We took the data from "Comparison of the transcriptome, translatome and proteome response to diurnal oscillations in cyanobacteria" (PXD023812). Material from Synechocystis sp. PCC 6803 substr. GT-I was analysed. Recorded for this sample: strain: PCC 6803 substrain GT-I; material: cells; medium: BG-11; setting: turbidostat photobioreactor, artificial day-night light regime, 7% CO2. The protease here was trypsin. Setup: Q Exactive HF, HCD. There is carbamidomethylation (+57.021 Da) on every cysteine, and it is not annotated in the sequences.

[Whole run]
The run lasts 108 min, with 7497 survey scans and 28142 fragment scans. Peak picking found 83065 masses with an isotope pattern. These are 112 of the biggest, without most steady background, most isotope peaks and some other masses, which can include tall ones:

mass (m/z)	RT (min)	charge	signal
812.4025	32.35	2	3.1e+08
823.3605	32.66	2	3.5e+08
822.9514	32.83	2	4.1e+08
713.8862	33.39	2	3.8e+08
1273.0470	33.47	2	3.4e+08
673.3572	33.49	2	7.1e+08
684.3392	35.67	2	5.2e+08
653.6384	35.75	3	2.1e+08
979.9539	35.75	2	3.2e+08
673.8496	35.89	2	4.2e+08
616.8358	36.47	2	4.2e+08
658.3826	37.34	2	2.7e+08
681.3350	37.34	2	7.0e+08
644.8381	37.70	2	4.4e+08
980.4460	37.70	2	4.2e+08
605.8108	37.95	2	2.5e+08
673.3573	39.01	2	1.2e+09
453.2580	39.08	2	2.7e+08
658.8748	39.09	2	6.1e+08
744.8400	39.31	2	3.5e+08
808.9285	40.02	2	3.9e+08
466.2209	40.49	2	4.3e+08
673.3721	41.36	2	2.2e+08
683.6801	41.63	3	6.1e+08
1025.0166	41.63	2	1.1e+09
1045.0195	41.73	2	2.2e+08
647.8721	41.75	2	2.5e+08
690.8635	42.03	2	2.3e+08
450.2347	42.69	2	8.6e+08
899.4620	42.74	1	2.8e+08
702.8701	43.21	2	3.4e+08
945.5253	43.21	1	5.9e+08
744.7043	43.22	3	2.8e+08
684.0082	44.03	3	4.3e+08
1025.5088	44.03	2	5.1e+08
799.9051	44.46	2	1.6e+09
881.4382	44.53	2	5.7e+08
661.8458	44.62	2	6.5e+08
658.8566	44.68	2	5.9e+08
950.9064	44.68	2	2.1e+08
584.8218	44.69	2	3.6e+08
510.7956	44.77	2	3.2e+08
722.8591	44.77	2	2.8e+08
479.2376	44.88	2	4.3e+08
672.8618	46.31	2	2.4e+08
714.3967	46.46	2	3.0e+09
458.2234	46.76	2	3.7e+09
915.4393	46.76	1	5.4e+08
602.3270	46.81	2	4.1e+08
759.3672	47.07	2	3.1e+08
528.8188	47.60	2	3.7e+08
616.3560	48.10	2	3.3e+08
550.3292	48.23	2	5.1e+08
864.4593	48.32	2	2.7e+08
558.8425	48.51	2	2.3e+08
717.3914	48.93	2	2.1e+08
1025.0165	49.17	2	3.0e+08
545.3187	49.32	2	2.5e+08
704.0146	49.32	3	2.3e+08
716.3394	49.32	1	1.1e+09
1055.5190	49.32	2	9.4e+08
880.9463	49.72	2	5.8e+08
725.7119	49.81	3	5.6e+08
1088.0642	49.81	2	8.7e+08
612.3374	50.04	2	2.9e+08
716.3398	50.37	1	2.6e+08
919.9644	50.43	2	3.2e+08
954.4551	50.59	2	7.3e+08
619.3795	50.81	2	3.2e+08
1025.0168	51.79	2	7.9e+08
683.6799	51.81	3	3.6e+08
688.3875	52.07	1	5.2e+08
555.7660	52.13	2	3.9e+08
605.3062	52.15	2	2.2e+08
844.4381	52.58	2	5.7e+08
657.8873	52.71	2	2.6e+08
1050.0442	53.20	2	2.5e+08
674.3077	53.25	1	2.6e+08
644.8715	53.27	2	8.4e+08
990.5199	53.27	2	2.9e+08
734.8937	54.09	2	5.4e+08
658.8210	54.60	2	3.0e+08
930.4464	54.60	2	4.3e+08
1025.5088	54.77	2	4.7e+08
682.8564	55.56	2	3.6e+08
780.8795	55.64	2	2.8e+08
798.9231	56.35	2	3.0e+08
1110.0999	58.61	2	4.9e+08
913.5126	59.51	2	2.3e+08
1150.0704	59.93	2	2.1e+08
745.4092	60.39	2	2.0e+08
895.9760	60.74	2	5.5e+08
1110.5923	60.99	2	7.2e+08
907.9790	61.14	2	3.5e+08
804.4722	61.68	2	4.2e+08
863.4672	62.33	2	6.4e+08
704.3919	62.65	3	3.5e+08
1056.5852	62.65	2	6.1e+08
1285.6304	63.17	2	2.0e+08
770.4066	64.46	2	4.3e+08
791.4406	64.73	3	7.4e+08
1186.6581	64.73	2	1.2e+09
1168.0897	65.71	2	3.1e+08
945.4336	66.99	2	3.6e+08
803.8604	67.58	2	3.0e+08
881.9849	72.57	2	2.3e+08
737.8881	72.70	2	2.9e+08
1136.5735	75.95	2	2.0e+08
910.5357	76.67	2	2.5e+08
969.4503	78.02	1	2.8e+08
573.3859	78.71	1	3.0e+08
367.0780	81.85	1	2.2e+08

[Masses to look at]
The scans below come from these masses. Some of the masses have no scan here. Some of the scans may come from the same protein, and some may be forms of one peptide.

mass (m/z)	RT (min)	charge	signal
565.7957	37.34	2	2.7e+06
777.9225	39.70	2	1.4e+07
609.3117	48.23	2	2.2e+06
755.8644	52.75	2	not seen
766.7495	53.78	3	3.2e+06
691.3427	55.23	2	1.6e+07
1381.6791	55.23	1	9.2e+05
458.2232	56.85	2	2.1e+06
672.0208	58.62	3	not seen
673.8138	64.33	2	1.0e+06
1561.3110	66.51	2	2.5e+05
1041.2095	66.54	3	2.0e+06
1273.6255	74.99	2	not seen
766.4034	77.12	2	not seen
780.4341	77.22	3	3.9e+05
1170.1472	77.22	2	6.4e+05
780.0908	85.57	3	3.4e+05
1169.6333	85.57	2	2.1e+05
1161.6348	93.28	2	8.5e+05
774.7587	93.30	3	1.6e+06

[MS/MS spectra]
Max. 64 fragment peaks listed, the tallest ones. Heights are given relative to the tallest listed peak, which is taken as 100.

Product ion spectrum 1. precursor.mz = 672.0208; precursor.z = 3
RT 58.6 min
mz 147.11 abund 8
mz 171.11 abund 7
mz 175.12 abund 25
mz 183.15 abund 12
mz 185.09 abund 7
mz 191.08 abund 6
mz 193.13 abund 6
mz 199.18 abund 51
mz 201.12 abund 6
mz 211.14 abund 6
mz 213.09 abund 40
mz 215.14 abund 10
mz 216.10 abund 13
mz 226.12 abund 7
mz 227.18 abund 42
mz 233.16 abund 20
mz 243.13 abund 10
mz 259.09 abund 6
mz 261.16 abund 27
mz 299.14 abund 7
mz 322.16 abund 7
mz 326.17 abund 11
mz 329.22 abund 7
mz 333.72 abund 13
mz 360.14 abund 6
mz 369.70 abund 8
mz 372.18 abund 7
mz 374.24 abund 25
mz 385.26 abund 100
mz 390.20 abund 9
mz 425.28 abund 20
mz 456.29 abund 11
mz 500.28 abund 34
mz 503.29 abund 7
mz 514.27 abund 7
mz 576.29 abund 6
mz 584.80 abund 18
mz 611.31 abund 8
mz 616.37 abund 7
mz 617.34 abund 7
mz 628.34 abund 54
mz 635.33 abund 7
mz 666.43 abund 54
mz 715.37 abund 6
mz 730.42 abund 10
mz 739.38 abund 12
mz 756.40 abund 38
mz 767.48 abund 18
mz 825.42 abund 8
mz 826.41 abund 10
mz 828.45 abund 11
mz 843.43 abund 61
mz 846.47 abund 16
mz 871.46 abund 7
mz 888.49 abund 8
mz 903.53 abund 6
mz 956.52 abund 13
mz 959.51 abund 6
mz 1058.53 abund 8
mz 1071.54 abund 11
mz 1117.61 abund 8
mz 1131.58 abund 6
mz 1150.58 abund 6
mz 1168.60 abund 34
Top hit: ILFLEETPDLSQQDPIR
Reliability: firm, 99%
Annotated peaks:
| m/z | ion |
|---|---|
| 175.12 | y1 |
| 183.15 | int(PI-CO) |
| 185.09 | int(PD-CO) |
| 193.13 | y3++ |
| 199.18 | a2 |
| 201.12 | int(LS) |
| 211.14 | int(PI) |
| 213.09 | int(PD) |
| 215.14 | int(LE-CO) |
| 216.10 | int(SQ) |
| 227.18 | b2 |
| 233.16 | int(LF-CO) |
| 243.13 | int(LE) |
| 259.09 | int(EE) |
| 261.16 | int(LF) |
| 326.17 | int(PDL) |
| 360.14 | int(EET) |
| 369.70 | y6-H2O++ |
| 372.18 | int(LEE) |
| 374.24 | b3 |
| 385.26 | y3 |
| 390.20 | int(FLE) |
| 500.28 | y4 |
| 503.29 | int(LFLE) |
| 576.29 | y10-NH3++ |
| 584.80 | y10++ |
| 611.31 | y5-NH3 |
| 616.37 | b5 |
| 628.34 | y5 |
| 635.33 | y11++ |
| 739.38 | y6-NH3 |
| 756.40 | y6 |
| 825.42 | y7-H2O |
| 826.41 | y7-NH3 |
| 828.45 | b7-H2O |
| 843.43 | y7 |
| 846.47 | b7 |
| 956.52 | y8 |
| 1058.53 | b9 |
| 1071.54 | y9 |
| 1150.58 | y10-H2O |
| 1168.60 | y10 |

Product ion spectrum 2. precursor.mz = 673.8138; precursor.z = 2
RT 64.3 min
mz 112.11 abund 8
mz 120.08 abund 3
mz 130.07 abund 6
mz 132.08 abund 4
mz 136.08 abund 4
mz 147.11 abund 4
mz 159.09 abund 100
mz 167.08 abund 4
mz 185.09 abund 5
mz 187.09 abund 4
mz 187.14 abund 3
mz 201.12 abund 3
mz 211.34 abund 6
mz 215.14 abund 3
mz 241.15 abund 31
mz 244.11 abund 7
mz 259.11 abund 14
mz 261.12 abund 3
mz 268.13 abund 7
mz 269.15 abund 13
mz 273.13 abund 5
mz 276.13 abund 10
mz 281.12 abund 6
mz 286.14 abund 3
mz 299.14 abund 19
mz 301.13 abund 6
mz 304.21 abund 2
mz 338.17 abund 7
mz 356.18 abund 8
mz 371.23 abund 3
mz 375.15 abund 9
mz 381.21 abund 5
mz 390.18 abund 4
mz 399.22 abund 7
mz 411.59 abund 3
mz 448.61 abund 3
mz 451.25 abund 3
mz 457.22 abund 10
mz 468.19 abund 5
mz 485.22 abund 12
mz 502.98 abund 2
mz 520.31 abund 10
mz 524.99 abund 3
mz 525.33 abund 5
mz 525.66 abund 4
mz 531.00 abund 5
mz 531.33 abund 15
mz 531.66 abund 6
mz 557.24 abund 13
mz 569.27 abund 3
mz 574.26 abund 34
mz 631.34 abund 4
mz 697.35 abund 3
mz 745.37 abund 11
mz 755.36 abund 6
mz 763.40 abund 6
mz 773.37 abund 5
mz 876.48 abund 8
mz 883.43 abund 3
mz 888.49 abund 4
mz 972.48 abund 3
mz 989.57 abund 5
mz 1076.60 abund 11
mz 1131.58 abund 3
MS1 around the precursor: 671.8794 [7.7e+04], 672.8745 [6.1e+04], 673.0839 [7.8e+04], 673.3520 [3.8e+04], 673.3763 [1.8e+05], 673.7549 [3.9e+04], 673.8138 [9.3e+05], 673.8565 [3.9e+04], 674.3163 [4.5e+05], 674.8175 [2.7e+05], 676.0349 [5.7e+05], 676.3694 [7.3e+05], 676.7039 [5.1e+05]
Top hit: MGWPSTLPSNWA
Reliability: fair, 65%
Could also be: none of these, speculative, 35%
Annotated peaks:
| m/z | ion |
|---|---|
| 159.09 | immonium W |
| 268.13 | int(PST-H2O) |
| 276.13 | y2 |
| 281.12 | int(PSN-H2O) |
| 286.14 | int(PST) |
| 299.14 | int(PSN) |
| 375.15 | b3 |
| 390.18 | y3 |
| 399.22 | int(PSTL) |
| 485.22 | int(PSNW) |
| 557.24 | y5-NH3 |
| 574.26 | y5 |
| 745.37 | a7 |
| 755.36 | b7-H2O |
| 773.37 | b7 |
| 972.48 | y9 |

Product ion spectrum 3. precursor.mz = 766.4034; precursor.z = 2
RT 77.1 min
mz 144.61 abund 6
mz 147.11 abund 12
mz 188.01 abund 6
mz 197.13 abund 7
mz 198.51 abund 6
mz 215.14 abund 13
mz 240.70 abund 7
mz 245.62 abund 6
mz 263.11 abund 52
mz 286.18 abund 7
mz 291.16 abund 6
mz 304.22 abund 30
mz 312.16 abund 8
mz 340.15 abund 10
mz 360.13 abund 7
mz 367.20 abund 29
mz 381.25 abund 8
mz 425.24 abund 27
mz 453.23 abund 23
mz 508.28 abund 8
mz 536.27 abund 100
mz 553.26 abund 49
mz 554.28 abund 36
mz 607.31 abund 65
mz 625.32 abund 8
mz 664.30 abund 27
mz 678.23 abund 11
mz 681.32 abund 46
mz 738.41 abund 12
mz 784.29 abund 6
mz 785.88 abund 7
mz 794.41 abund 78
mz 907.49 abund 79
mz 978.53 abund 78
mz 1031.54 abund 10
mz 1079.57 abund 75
Top hit: [-17.0265]-QDLLTALIQGEGYK
Reliability: firm, 99%
Annotated peaks:
| m/z | ion |
|---|---|
| 147.11 | y1 |
| 197.13 | int(LT-H2O) |
| 215.14 | int(LT) |
| 286.18 | int(LTA) |
| 312.16 | a3 |
| 340.15 | b3 |
| 367.20 | y3 |
| 425.24 | a4 |
| 453.23 | b4 |
| 536.27 | b5-H2O |
| 553.26 | y5 |
| 554.28 | b5 |
| 607.31 | b6-H2O |
| 625.32 | b6 |
| 664.30 | y6-NH3 |
| 681.32 | y6 |
| 738.41 | b7 |
| 794.41 | y7 |
| 907.49 | y8 |
| 978.53 | y9 |
| 1079.57 | y10 |

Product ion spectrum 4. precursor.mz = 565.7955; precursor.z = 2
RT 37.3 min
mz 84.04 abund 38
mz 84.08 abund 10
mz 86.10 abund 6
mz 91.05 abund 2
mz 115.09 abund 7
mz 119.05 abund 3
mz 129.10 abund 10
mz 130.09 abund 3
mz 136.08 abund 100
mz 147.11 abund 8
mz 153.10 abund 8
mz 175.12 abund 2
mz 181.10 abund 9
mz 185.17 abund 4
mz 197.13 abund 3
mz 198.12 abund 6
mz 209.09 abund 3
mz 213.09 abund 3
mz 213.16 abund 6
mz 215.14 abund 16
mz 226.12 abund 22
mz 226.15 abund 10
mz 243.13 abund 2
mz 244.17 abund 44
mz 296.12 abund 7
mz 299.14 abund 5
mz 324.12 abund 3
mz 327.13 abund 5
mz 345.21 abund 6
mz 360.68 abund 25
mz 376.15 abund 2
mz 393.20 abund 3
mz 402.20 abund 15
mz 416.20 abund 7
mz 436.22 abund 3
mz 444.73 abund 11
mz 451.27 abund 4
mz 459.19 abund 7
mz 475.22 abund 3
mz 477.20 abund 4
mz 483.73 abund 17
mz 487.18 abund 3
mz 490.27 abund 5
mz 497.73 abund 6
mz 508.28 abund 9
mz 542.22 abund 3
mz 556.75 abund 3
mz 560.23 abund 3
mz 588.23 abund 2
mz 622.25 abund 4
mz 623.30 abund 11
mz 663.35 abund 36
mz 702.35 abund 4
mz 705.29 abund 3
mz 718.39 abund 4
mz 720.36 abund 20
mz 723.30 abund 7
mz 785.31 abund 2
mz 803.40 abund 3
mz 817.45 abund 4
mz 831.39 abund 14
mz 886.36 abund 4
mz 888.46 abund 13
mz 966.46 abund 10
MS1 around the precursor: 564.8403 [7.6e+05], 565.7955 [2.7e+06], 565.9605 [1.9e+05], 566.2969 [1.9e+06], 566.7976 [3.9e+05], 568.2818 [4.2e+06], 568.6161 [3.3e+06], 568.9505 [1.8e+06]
Top hit: EIPQPDYLR
Reliability: good, 90%
Annotated peaks:
| m/z | ion |
|---|---|
| 84.04 | immonium E-H2O |
| 86.10 | immonium L/I |
| 136.08 | immonium Y |
| 175.12 | y1 |
| 215.14 | a2 |
| 243.13 | b2 |
| 376.15 | int(PDY) |
| 436.22 | y7-NH3++ |
| 444.73 | y7++ |
| 451.27 | y3 |
| 663.35 | y5 |
| 888.46 | y7 |

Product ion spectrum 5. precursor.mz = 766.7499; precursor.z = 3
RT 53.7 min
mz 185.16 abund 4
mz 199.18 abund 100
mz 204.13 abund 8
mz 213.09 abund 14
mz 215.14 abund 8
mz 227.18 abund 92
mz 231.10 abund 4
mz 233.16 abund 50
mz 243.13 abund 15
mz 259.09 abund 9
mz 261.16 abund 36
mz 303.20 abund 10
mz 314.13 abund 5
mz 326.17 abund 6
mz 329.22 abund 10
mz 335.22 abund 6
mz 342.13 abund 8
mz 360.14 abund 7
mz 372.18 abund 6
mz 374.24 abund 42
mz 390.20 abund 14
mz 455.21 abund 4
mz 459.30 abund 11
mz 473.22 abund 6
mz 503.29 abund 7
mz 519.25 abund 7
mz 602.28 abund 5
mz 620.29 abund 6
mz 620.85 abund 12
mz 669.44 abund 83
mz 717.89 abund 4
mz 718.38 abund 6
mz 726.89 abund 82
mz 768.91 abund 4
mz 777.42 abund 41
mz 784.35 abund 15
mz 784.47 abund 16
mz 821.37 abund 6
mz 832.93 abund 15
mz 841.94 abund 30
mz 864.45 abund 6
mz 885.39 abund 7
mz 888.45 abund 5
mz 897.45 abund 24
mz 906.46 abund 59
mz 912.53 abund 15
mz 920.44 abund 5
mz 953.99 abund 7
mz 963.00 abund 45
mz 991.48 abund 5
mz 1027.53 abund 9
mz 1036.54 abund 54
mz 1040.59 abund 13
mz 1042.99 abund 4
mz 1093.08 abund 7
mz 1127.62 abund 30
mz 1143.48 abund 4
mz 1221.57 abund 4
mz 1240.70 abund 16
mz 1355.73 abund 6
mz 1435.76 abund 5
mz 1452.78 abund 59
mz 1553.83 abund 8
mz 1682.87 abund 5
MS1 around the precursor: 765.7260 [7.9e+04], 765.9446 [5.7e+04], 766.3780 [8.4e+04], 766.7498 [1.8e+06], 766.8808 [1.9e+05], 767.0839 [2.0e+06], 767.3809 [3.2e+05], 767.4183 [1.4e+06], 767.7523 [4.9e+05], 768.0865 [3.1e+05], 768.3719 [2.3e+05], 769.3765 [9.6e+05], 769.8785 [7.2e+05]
Compared with scan 1, this peptide measures about 284.19 Da heavier. Shared peaks include that scan's b2 and b3. Moved by the same mass, divided by the ion's charge: that scan's y1 to 459.30 (y4 here), y3 to 669.44 (y6 here), y3++ to 335.22 (y6++ here), y4 to 784.47 (y7 here), y5 to 912.53 (y8 here).
Top hit: ILFLEETPDLSQQDPIRVGK
Reliability: firm, 99%
Annotated peaks:
| m/z | ion |
|---|---|
| 199.18 | a2 |
| 204.13 | y2 |
| 213.09 | int(PD) |
| 215.14 | int(LE-CO) |
| 227.18 | b2 |
| 231.10 | int(ET) |
| 233.16 | int(LF-CO) |
| 243.13 | int(LE) |
| 259.09 | int(EE) |
| 261.16 | int(LF) |
| 303.20 | y3 |
| 314.13 | int(TPD) |
| 326.17 | int(PDL) |
| 335.22 | y6++ |
| 342.13 | int(EET-H2O) |
| 360.14 | int(EET) |
| 372.18 | int(LEE) |
| 374.24 | b3 |
| 390.20 | int(FLE) |
| 459.30 | y4 |
| 473.22 | int(LEET) |
| 503.29 | int(LFLE) |
| 519.25 | int(FLEE) |
| 620.85 | y11++ |
| 669.44 | y6 |
| 717.89 | y13-H2O++ |
| 718.38 | y13-NH3++ |
| 726.89 | y13++ |
| 777.42 | y14++ |
| 784.47 | y7 |
| 832.93 | y15-H2O++ |
| 841.94 | y15++ |
| 897.45 | y16-H2O++ |
| 906.46 | y16++ |
| 912.53 | y8 |
| 953.99 | y17-H2O++ |
| 963.00 | y17++ |
| 1027.53 | y18-H2O++ |
| 1036.54 | y18++ |
| 1040.59 | y9 |
| 1093.08 | y19++ |
| 1127.62 | y10 |
| 1240.70 | y11 |
| 1355.73 | y12 |
| 1435.76 | y13-NH3 |
| 1452.78 | y13 |
| 1553.83 | y14 |
| 1682.87 | y15 |

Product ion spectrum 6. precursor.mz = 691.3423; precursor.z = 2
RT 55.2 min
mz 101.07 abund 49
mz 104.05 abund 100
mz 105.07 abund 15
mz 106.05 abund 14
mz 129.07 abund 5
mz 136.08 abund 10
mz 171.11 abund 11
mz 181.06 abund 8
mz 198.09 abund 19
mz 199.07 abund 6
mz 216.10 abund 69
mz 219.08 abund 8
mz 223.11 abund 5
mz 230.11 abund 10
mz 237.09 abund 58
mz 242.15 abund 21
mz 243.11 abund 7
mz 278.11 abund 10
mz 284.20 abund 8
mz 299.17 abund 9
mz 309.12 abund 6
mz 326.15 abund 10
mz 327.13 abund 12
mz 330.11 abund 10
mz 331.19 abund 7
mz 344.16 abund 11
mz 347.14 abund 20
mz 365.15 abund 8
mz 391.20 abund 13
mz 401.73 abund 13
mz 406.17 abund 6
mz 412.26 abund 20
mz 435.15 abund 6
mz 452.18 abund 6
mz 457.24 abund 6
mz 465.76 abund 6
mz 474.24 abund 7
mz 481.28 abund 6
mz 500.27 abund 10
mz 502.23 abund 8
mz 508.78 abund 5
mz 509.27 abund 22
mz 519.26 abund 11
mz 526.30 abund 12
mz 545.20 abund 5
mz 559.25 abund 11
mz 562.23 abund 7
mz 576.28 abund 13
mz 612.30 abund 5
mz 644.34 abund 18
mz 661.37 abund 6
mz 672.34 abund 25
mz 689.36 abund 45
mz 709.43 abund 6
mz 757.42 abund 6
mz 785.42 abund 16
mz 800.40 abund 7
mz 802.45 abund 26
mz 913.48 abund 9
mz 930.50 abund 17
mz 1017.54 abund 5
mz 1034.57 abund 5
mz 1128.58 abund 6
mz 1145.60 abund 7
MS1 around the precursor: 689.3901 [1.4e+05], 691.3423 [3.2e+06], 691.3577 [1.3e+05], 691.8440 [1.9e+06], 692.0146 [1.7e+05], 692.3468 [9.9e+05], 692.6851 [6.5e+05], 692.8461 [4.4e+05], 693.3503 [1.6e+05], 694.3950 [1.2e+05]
Top hit: IGLQNYLQSQMS
Reliability: firm, 99%
Annotated peaks:
| m/z | ion |
|---|---|
| 101.07 | immonium Q |
| 104.05 | immonium M |
| 106.05 | y1 |
| 136.08 | immonium Y |
| 171.11 | b2 |
| 198.09 | int(QS-H2O) |
| 216.10 | int(QS) |
| 219.08 | y2-H2O |
| 237.09 | y2 |
| 242.15 | int(LQ) |
| 243.11 | int(QN) |
| 278.11 | int(NY) |
| 284.20 | b3 |
| 299.17 | int(GLQ) |
| 326.15 | int(QSQ-H2O) |
| 344.16 | int(QSQ) |
| 347.14 | y3-H2O |
| 365.15 | y3 |
| 391.20 | int(NYL) |
| 406.17 | int(QNY) |
| 412.26 | b4 |
| 435.15 | y4-NH3 |
| 452.18 | y4 |
| 457.24 | int(LQSQ) |
| 509.27 | b5-NH3 |
| 519.26 | int(LQNY) |
| 526.30 | b5 |
| 562.23 | y5-H2O |
| 661.37 | a6 |
| 672.34 | b6-NH3 |
| 689.36 | b6 |
| 785.42 | b7-NH3 |
| 802.45 | b7 |
| 913.48 | b8-NH3 |
| 930.50 | b8 |
| 1017.54 | b9 |
| 1128.58 | b10-NH3 |
| 1145.60 | b10 |

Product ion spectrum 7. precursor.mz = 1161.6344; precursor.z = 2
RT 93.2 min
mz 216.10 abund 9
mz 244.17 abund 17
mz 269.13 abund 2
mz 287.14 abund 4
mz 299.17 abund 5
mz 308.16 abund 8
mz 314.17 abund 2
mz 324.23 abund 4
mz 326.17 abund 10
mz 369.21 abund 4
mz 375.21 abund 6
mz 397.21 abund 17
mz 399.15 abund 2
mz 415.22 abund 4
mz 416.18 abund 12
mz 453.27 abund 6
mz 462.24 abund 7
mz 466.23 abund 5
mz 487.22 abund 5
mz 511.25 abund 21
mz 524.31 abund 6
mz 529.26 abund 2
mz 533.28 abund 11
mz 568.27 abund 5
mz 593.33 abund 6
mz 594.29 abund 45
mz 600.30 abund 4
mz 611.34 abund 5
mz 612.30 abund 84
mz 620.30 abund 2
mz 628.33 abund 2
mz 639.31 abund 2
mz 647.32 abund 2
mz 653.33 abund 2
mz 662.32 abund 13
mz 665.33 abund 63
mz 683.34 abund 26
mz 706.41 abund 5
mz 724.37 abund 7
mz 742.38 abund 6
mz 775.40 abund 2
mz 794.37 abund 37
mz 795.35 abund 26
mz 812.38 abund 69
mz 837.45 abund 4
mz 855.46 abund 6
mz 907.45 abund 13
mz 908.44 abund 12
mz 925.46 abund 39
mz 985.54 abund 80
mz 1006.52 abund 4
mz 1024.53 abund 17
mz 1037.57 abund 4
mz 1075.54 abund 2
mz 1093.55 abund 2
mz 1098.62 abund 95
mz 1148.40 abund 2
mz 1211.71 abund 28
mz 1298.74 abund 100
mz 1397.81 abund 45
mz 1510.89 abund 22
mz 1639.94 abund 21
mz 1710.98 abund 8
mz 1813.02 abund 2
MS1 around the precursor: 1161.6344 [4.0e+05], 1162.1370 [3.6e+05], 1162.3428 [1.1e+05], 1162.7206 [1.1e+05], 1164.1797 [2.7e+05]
Top hit: [-17.0265]-QTLANTAELVSILPLIEASMPK
Reliability: firm, 99%
Annotated peaks:
| m/z | ion |
|---|---|
| 216.10 | int(NT) |
| 244.17 | y2 |
| 269.13 | int(ANT-H2O) |
| 287.14 | int(ANT) |
| 299.17 | int(LAN) |
| 308.16 | b3-H2O |
| 314.17 | int(AEL) |
| 324.23 | int(ILP) |
| 326.17 | b3 |
| 369.21 | a4 |
| 375.21 | y3 |
| 397.21 | b4 |
| 415.22 | int(TAEL) |
| 416.18 | int(NTAE) |
| 453.27 | int(PLIE) |
| 462.24 | y4 |
| 511.25 | b5 |
| 524.31 | int(PLIEA) |
| 533.28 | y5 |
| 594.29 | b6-H2O |
| 611.34 | int(PLIEAS) |
| 612.30 | b6 |
| 662.32 | y6 |
| 665.33 | b7-H2O |
| 683.34 | b7 |
| 775.40 | y7 |
| 794.37 | b8-H2O |
| 795.35 | b8-NH3 |
| 812.38 | b8 |
| 907.45 | b9-H2O |
| 908.44 | b9-NH3 |
| 925.46 | b9 |
| 985.54 | y9 |
| 1006.52 | b10-H2O |
| 1024.53 | b10 |
| 1093.55 | b11-H2O |
| 1098.62 | y10 |
| 1211.71 | y11 |
| 1298.74 | y12 |
| 1397.81 | y13 |
| 1510.89 | y14 |
| 1639.94 | y15 |
| 1710.98 | y16 |

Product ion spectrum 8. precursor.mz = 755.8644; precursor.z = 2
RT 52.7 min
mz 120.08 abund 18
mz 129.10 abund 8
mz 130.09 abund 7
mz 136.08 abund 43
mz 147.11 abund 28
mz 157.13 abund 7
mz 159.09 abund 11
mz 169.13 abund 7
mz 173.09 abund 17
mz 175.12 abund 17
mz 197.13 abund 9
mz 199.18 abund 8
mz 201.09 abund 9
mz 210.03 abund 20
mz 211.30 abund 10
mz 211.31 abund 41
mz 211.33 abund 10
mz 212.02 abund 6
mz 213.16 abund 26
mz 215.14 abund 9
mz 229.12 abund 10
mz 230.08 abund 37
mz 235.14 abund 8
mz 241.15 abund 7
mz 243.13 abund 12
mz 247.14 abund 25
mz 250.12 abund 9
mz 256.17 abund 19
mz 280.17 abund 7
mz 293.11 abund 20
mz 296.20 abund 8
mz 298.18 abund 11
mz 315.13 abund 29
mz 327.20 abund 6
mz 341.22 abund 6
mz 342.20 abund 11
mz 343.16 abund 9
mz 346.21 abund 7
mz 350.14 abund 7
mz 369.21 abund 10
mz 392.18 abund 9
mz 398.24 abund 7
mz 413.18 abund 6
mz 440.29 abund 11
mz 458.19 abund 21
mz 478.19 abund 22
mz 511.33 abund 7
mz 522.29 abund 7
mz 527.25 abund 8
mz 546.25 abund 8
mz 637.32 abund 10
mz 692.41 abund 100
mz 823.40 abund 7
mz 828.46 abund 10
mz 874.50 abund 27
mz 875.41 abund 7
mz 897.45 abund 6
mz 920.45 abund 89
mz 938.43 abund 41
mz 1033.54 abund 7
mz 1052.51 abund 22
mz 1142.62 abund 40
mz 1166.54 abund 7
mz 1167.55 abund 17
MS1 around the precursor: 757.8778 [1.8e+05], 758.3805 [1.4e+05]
Top hit: AENYLPWN[+0.9840]EFVK
Reliability: firm, 99%
Annotated peaks:
| m/z | ion |
|---|---|
| 120.08 | immonium F |
| 129.10 | y1-H2O |
| 130.09 | y1-NH3 |
| 136.08 | immonium Y |
| 147.11 | y1 |
| 159.09 | immonium W |
| 173.09 | a2 |
| 201.09 | b2 |
| 315.13 | b3 |
| 478.19 | b4 |
| 522.29 | y4 |
| 637.32 | y5 |
| 823.40 | y6 |
| 920.45 | y7 |
| 1033.54 | y8 |

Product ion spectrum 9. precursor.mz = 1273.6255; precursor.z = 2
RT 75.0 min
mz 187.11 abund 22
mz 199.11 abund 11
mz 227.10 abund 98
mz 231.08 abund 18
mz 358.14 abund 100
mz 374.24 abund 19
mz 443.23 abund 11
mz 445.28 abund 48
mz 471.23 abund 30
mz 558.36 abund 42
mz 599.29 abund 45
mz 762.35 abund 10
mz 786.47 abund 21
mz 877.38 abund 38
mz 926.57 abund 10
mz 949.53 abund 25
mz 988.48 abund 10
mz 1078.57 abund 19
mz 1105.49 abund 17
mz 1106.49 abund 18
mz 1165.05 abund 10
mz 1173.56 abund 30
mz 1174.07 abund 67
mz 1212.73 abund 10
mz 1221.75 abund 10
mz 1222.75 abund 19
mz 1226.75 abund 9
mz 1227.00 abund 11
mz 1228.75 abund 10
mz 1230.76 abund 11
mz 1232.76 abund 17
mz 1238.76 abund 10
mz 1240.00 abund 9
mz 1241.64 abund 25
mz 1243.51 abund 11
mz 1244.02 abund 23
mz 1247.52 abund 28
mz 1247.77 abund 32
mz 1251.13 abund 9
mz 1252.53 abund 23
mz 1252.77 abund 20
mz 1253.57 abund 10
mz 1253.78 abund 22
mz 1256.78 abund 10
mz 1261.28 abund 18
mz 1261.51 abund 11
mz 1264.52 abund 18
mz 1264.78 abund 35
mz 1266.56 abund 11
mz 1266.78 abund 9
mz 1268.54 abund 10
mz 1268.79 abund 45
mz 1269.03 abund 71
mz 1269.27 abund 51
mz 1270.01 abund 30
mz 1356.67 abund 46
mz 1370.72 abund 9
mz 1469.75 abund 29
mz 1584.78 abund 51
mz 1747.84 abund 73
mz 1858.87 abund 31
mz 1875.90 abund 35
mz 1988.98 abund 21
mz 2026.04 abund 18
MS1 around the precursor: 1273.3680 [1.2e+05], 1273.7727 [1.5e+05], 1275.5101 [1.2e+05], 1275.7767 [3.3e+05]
Top hit: TVPEMLQYDLDYEYEVIANLK
Reliability: firm, 99%
Annotated peaks:
| m/z | ion |
|---|---|
| 358.14 | int(PEM) |
| 374.24 | y3 |
| 445.28 | y4 |
| 471.23 | int(PEML) |
| 558.36 | y5 |
| 599.29 | int(PEMLQ) |
| 762.35 | int(PEMLQY) |
| 786.47 | y7 |
| 949.53 | y8 |
| 1078.57 | y9 |
| 1165.05 | y19-NH3++ |
| 1173.56 | y19++ |
| 1174.07 | y19++ 13C |
| 1241.64 | y10 |
| 1356.67 | y11 |
| 1469.75 | y12 |
| 1584.78 | y13 |
| 1747.84 | y14 |
| 1858.87 | y15-NH3 |
| 1875.90 | y15 |
| 1988.98 | y16 |

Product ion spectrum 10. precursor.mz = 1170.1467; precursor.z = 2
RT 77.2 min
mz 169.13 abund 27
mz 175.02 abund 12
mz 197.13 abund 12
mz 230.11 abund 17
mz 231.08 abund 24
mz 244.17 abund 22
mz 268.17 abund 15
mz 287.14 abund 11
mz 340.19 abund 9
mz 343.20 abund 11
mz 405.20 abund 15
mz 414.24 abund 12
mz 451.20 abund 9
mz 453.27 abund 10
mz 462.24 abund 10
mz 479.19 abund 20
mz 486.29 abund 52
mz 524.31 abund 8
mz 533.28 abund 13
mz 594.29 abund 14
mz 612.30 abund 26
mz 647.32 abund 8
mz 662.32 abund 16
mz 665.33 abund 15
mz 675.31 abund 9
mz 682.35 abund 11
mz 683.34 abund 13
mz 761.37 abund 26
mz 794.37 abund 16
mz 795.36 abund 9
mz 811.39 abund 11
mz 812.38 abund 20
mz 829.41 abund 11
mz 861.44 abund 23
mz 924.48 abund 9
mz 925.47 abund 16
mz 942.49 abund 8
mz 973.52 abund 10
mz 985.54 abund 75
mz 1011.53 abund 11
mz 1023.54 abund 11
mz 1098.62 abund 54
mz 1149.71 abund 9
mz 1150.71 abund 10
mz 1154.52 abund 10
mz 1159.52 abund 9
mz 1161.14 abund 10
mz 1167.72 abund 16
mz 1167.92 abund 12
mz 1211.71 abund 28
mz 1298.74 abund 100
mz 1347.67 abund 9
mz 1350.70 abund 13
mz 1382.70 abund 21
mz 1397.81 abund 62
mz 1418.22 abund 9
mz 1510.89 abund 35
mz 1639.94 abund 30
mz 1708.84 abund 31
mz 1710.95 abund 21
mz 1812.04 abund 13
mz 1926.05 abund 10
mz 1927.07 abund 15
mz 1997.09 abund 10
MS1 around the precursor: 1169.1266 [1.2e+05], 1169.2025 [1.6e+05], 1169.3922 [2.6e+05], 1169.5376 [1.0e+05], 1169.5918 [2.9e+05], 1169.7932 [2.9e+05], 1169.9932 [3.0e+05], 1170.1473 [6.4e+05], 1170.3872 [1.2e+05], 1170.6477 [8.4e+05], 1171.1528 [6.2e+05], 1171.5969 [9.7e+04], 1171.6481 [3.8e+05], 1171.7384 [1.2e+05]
Relative to scan 7, this peptide measures about 17.02 Da heavier. The peaks in common include that scan's y6, y9, y10, y11, y12, y13, y14 and y15. Moved by the same mass: that scan's b3 to 343.20, b4 to 414.24, b8 to 829.41, b9 to 942.49.
Top hit: QTLANTAELVSILPLIEASMPK
Reliability: firm, 99%
Annotated peaks:
| m/z | ion |
|---|---|
| 230.11 | b2 |
| 244.17 | y2 |
| 343.20 | b3 |
| 414.24 | b4 |
| 453.27 | int(PLIE) |
| 462.24 | y4 |
| 524.31 | int(PLIEA) |
| 533.28 | y5 |
| 612.30 | b6-NH3 |
| 662.32 | y6 |
| 682.35 | b7-H2O |
| 683.34 | b7-NH3 |
| 811.39 | b8-H2O |
| 812.38 | b8-NH3 |
| 829.41 | b8 |
| 924.48 | b9-H2O |
| 925.47 | b9-NH3 |
| 942.49 | b9 |
| 985.54 | y9 |
| 1023.54 | b10-H2O |
| 1098.62 | y10 |
| 1161.14 | precursor-H2O++ |
| 1211.71 | y11 |
| 1298.74 | y12 |
| 1397.81 | y13 |
| 1510.89 | y14 |
| 1639.94 | y15 |
| 1926.05 | y18 |
| 1927.07 | y18 13C |
| 1997.09 | y19 |

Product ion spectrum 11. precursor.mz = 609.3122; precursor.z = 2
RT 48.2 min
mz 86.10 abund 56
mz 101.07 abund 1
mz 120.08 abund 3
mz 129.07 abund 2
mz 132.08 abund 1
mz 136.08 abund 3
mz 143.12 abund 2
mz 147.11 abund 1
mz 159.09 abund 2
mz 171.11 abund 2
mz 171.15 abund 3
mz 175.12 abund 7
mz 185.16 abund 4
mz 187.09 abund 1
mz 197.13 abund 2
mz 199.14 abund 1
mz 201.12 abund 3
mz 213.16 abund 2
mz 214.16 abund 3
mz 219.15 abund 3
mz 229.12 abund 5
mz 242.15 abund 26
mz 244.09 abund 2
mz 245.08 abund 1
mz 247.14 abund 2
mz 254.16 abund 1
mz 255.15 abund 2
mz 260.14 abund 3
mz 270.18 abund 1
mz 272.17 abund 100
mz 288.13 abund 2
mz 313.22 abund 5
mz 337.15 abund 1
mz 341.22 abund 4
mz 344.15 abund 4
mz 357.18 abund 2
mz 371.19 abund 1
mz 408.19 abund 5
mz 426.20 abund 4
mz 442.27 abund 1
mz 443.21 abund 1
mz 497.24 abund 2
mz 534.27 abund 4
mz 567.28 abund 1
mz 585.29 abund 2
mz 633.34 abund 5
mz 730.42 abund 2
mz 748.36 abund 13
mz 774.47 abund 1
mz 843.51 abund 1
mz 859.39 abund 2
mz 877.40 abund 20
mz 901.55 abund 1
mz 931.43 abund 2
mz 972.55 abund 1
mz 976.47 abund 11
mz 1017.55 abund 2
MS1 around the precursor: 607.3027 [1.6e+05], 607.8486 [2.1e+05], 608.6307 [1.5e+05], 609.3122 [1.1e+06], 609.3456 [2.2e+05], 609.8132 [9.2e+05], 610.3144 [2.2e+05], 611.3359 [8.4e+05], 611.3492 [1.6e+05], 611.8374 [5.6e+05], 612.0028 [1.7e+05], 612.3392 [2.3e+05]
Top hit: AGIVEDVFDPR
Reliability: firm, 99%
Annotated peaks:
| m/z | ion |
|---|---|
| 86.10 | immonium L/I |
| 101.07 | a2 |
| 120.08 | immonium F |
| 129.07 | b2 |
| 143.12 | int(GI-CO) |
| 171.11 | int(GI) |
| 175.12 | y1 |
| 185.16 | int(IV-CO) |
| 201.12 | int(VE-CO) |
| 213.16 | int(IV) |
| 214.16 | a3 |
| 219.15 | int(VF-CO) |
| 229.12 | int(VE) |
| 242.15 | b3 |
| 245.08 | int(ED) |
| 247.14 | int(VF) |
| 254.16 | y2-H2O |
| 255.15 | y2-NH3 |
| 270.18 | int(GIV) |
| 272.17 | y2 |
| 313.22 | a4 |
| 341.22 | b4 |
| 344.15 | int(VED) |
| 443.21 | int(VEDV) |
| 534.27 | y4 |
| 567.28 | b6-H2O |
| 585.29 | b6 |
| 633.34 | y5 |
| 748.36 | y6 |
| 859.39 | y7-H2O |
| 877.40 | y7 |
| 976.47 | y8 |

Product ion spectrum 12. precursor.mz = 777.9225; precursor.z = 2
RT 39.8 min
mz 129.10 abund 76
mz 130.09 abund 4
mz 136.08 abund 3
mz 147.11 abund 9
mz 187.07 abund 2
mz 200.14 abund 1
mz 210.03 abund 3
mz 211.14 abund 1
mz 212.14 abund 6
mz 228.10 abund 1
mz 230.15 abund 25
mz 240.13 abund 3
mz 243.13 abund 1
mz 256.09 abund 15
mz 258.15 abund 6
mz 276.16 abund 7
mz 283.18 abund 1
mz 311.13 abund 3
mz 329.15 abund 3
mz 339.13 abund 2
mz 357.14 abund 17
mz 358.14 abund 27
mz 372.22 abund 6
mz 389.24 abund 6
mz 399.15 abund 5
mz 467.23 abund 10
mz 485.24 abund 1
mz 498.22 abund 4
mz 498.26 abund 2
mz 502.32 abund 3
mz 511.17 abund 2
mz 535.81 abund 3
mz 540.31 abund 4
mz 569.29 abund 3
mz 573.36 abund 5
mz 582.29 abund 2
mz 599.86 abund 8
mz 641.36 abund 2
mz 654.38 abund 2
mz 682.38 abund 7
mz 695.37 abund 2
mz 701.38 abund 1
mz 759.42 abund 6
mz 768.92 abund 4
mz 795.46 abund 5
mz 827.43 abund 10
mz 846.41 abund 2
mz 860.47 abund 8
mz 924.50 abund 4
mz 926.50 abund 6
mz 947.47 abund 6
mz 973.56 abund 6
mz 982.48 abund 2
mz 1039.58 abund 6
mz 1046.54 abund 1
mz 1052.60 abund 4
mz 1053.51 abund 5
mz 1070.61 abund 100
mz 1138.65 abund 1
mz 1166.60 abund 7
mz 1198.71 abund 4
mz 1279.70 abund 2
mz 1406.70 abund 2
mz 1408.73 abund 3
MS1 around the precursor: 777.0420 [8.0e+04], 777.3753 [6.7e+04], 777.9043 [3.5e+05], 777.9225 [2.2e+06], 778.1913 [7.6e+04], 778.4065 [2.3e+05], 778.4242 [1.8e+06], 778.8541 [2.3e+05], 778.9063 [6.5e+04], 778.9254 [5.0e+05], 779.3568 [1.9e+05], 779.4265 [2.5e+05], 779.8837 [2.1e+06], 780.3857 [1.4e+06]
Top hit: unknown

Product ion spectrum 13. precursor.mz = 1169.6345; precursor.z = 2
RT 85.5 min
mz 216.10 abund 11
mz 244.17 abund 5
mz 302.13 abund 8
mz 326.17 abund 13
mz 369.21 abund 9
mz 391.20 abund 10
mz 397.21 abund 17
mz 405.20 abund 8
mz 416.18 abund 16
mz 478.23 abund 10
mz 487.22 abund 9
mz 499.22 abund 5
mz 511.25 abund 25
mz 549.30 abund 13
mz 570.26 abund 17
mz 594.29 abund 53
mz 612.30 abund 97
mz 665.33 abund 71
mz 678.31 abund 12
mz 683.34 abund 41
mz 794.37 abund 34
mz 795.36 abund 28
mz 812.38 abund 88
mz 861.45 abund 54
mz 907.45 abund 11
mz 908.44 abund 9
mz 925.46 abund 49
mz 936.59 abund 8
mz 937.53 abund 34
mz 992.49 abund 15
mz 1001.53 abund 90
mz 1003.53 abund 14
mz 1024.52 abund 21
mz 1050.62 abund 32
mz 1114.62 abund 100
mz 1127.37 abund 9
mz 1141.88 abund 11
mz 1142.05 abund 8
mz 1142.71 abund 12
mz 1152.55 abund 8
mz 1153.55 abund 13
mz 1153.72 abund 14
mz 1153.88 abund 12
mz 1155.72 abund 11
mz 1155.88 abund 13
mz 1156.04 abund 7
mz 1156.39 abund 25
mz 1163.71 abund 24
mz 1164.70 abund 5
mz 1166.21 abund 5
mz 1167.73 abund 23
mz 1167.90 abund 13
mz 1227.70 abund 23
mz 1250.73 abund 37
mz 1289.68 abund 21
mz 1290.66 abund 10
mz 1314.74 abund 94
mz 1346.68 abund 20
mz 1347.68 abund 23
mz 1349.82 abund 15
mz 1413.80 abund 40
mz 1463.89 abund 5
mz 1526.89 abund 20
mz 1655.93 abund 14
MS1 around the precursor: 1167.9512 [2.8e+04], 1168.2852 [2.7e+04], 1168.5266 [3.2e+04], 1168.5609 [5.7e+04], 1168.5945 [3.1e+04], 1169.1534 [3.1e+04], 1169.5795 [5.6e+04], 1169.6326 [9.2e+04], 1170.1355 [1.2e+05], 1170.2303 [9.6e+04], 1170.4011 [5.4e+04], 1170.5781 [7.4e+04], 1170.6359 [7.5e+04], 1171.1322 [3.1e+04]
Relative to scan 7, this peptide measures about 16.00 Da heavier. The peaks in common include scan 7's b4, b5, b6, b7, b8, b9, b10 and y2. Moved by the same mass: scan 7's y3 to 391.20, y4 to 478.23, y6 to 678.31, y9 to 1001.53, y10 to 1114.62.
Top hit: [-17.0265]-QTLANTAELVSILPLIEASM[+15.9949]PK
Reliability: firm, 99%
Annotated peaks:
| m/z | ion |
|---|---|
| 216.10 | int(NT) |
| 244.17 | y2 |
| 302.13 | int(TAE) |
| 326.17 | b3 |
| 369.21 | a4 |
| 391.20 | y3 |
| 397.21 | b4 |
| 416.18 | int(NTAE) |
| 478.23 | y4 |
| 511.25 | b5 |
| 594.29 | b6-H2O |
| 612.30 | b6 |
| 665.33 | b7-H2O |
| 678.31 | y6 |
| 683.34 | b7 |
| 794.37 | b8-H2O |
| 795.36 | b8-NH3 |
| 812.38 | b8 |
| 907.45 | b9-H2O |
| 908.44 | b9-NH3 |
| 925.46 | b9 |
| 937.53 | y9-CH4SO |
| 1001.53 | y9 |
| 1024.52 | b10 |
| 1050.62 | y10-CH4SO |
| 1114.62 | y10 |
| 1227.70 | y11 |
| 1250.73 | y12-CH4SO |
| 1314.74 | y12 |
| 1413.80 | y13 |
| 1526.89 | y14 |
| 1655.93 | y15 |

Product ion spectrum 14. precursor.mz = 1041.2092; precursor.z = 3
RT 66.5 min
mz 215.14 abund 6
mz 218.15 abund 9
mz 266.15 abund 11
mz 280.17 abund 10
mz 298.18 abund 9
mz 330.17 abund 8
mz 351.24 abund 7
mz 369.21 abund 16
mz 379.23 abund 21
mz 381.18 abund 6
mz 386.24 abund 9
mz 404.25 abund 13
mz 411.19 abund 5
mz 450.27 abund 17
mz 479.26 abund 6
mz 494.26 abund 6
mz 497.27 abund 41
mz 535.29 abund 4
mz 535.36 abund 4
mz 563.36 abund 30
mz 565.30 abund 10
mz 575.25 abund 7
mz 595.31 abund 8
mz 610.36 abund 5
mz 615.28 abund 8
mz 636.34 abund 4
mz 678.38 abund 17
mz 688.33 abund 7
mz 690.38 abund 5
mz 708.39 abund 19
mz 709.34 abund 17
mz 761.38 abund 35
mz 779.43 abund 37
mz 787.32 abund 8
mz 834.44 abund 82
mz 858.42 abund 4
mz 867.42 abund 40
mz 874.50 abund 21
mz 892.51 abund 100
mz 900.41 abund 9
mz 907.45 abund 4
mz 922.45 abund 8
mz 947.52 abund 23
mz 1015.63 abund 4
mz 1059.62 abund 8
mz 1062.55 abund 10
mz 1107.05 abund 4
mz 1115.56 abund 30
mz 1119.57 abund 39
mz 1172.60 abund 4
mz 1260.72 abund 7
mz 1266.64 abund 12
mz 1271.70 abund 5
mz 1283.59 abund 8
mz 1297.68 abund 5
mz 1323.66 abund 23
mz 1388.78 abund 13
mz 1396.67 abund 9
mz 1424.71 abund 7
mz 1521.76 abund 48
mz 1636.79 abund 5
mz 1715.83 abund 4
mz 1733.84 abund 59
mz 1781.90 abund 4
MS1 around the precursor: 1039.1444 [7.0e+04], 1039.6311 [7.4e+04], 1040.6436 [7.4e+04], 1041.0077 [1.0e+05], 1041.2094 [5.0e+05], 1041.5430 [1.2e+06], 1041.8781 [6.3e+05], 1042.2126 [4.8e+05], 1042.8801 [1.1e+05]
Top hit: TIDPPAIAIPSLAQPDPTGFGDIPTTMSVAK
Reliability: firm, 99%
Annotated peaks:
| m/z | ion |
|---|---|
| 215.14 | b2 |
| 218.15 | y2 |
| 266.15 | int(PPA) |
| 280.17 | int(IPS-H2O) |
| 298.18 | int(IPS) |
| 330.17 | b3 |
| 369.21 | int(AIPS) |
| 379.23 | int(PPAI) |
| 381.18 | int(DPPA) |
| 386.24 | y4-H2O |
| 404.25 | y4 |
| 411.19 | int(PDPT) |
| 450.27 | int(PPAIA) |
| 497.27 | int(PSLAQ) |
| 535.29 | y5 |
| 563.36 | int(PPAIAI) |
| 575.25 | int(PTGFGD) |
| 595.31 | b6 |
| 615.28 | int(PDPTGF) |
| 636.34 | y6 |
| 690.38 | b7-H2O |
| 708.39 | b7 |
| 761.38 | y15++ |
| 779.43 | b8 |
| 834.44 | y8 |
| 858.42 | y17-H2O++ |
| 867.42 | y17++ |
| 874.50 | b9-H2O |
| 892.51 | b9 |
| 922.45 | y18-H2O++ |
| 947.52 | y9 |
| 1062.55 | y10 |
| 1107.05 | y22-NH3++ |
| 1115.56 | y22++ |
| 1119.57 | y11 |
| 1260.72 | b13 |
| 1266.64 | y12 |
| 1323.66 | y13 |
| 1388.78 | b14 |
| 1424.71 | y14 |
| 1521.76 | y15 |
| 1636.79 | y16 |
| 1715.83 | y17-H2O |
| 1733.84 | y17 |

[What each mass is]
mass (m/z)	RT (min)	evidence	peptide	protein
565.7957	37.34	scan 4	EIPQPDYLR	surE
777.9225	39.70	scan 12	unlabelled	-
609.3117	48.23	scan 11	AGIVEDVFDPR	surE
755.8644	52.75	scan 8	AENYLPWN[+0.9840]EFVK	Slr6012 protein (Q6YRT3)
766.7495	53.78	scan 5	ILFLEETPDLSQQDPIRVGK	bfrA
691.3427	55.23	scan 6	IGLQNYLQSQMS	bfrA
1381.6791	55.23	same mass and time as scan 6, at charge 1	IGLQNYLQSQMS	bfrA
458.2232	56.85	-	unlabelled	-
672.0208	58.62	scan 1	ILFLEETPDLSQQDPIR	bfrA
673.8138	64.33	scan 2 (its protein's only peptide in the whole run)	MGWPSTLPSNWA (uncertain)	fur, if the peptide is right (rests on one peptide)
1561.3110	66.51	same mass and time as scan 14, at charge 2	TIDPPAIAIPSLAQPDPTGFGDIPTTMSVAK	Slr1557 protein (P74588)
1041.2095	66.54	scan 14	TIDPPAIAIPSLAQPDPTGFGDIPTTMSVAK	Slr1557 protein (P74588)
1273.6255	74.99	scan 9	TVPEMLQYDLDYEYEVIANLK	bfrA
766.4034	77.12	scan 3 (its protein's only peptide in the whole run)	[-17.0265]-QDLLTALIQGEGYK	sll1254 (rests on one peptide)
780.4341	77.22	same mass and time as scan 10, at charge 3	QTLANTAELVSILPLIEASMPK	Slr1557 protein (P74588)
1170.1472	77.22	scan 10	QTLANTAELVSILPLIEASMPK	Slr1557 protein (P74588)
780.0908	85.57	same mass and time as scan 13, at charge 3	[-17.0265]-QTLANTAELVSILPLIEASM[+15.9949]PK	Slr1557 protein (P74588)
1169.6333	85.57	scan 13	[-17.0265]-QTLANTAELVSILPLIEASM[+15.9949]PK	Slr1557 protein (P74588)
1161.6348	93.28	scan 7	[-17.0265]-QTLANTAELVSILPLIEASMPK	Slr1557 protein (P74588)
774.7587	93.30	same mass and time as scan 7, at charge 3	[-17.0265]-QTLANTAELVSILPLIEASMPK	Slr1557 protein (P74588)

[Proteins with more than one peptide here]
- Scans 1, 5, 6 and 9: 4 peptides of Bacterial ferritin (bfrA, P24602). These scans cover residues 62-102 and 145-156 of its 156 residues.
- Scans 4 and 11: 2 peptides of 5'-nucleotidase SurE (surE, P74709). These scans cover residues 60-70 and 220-228 of its 275 residues.
- Scans 7, 10, 13 and 14: 2 peptides of Slr1557 protein (slr1557, P74588). These scans cover residues 151-181 and 260-281 of its 369 residues.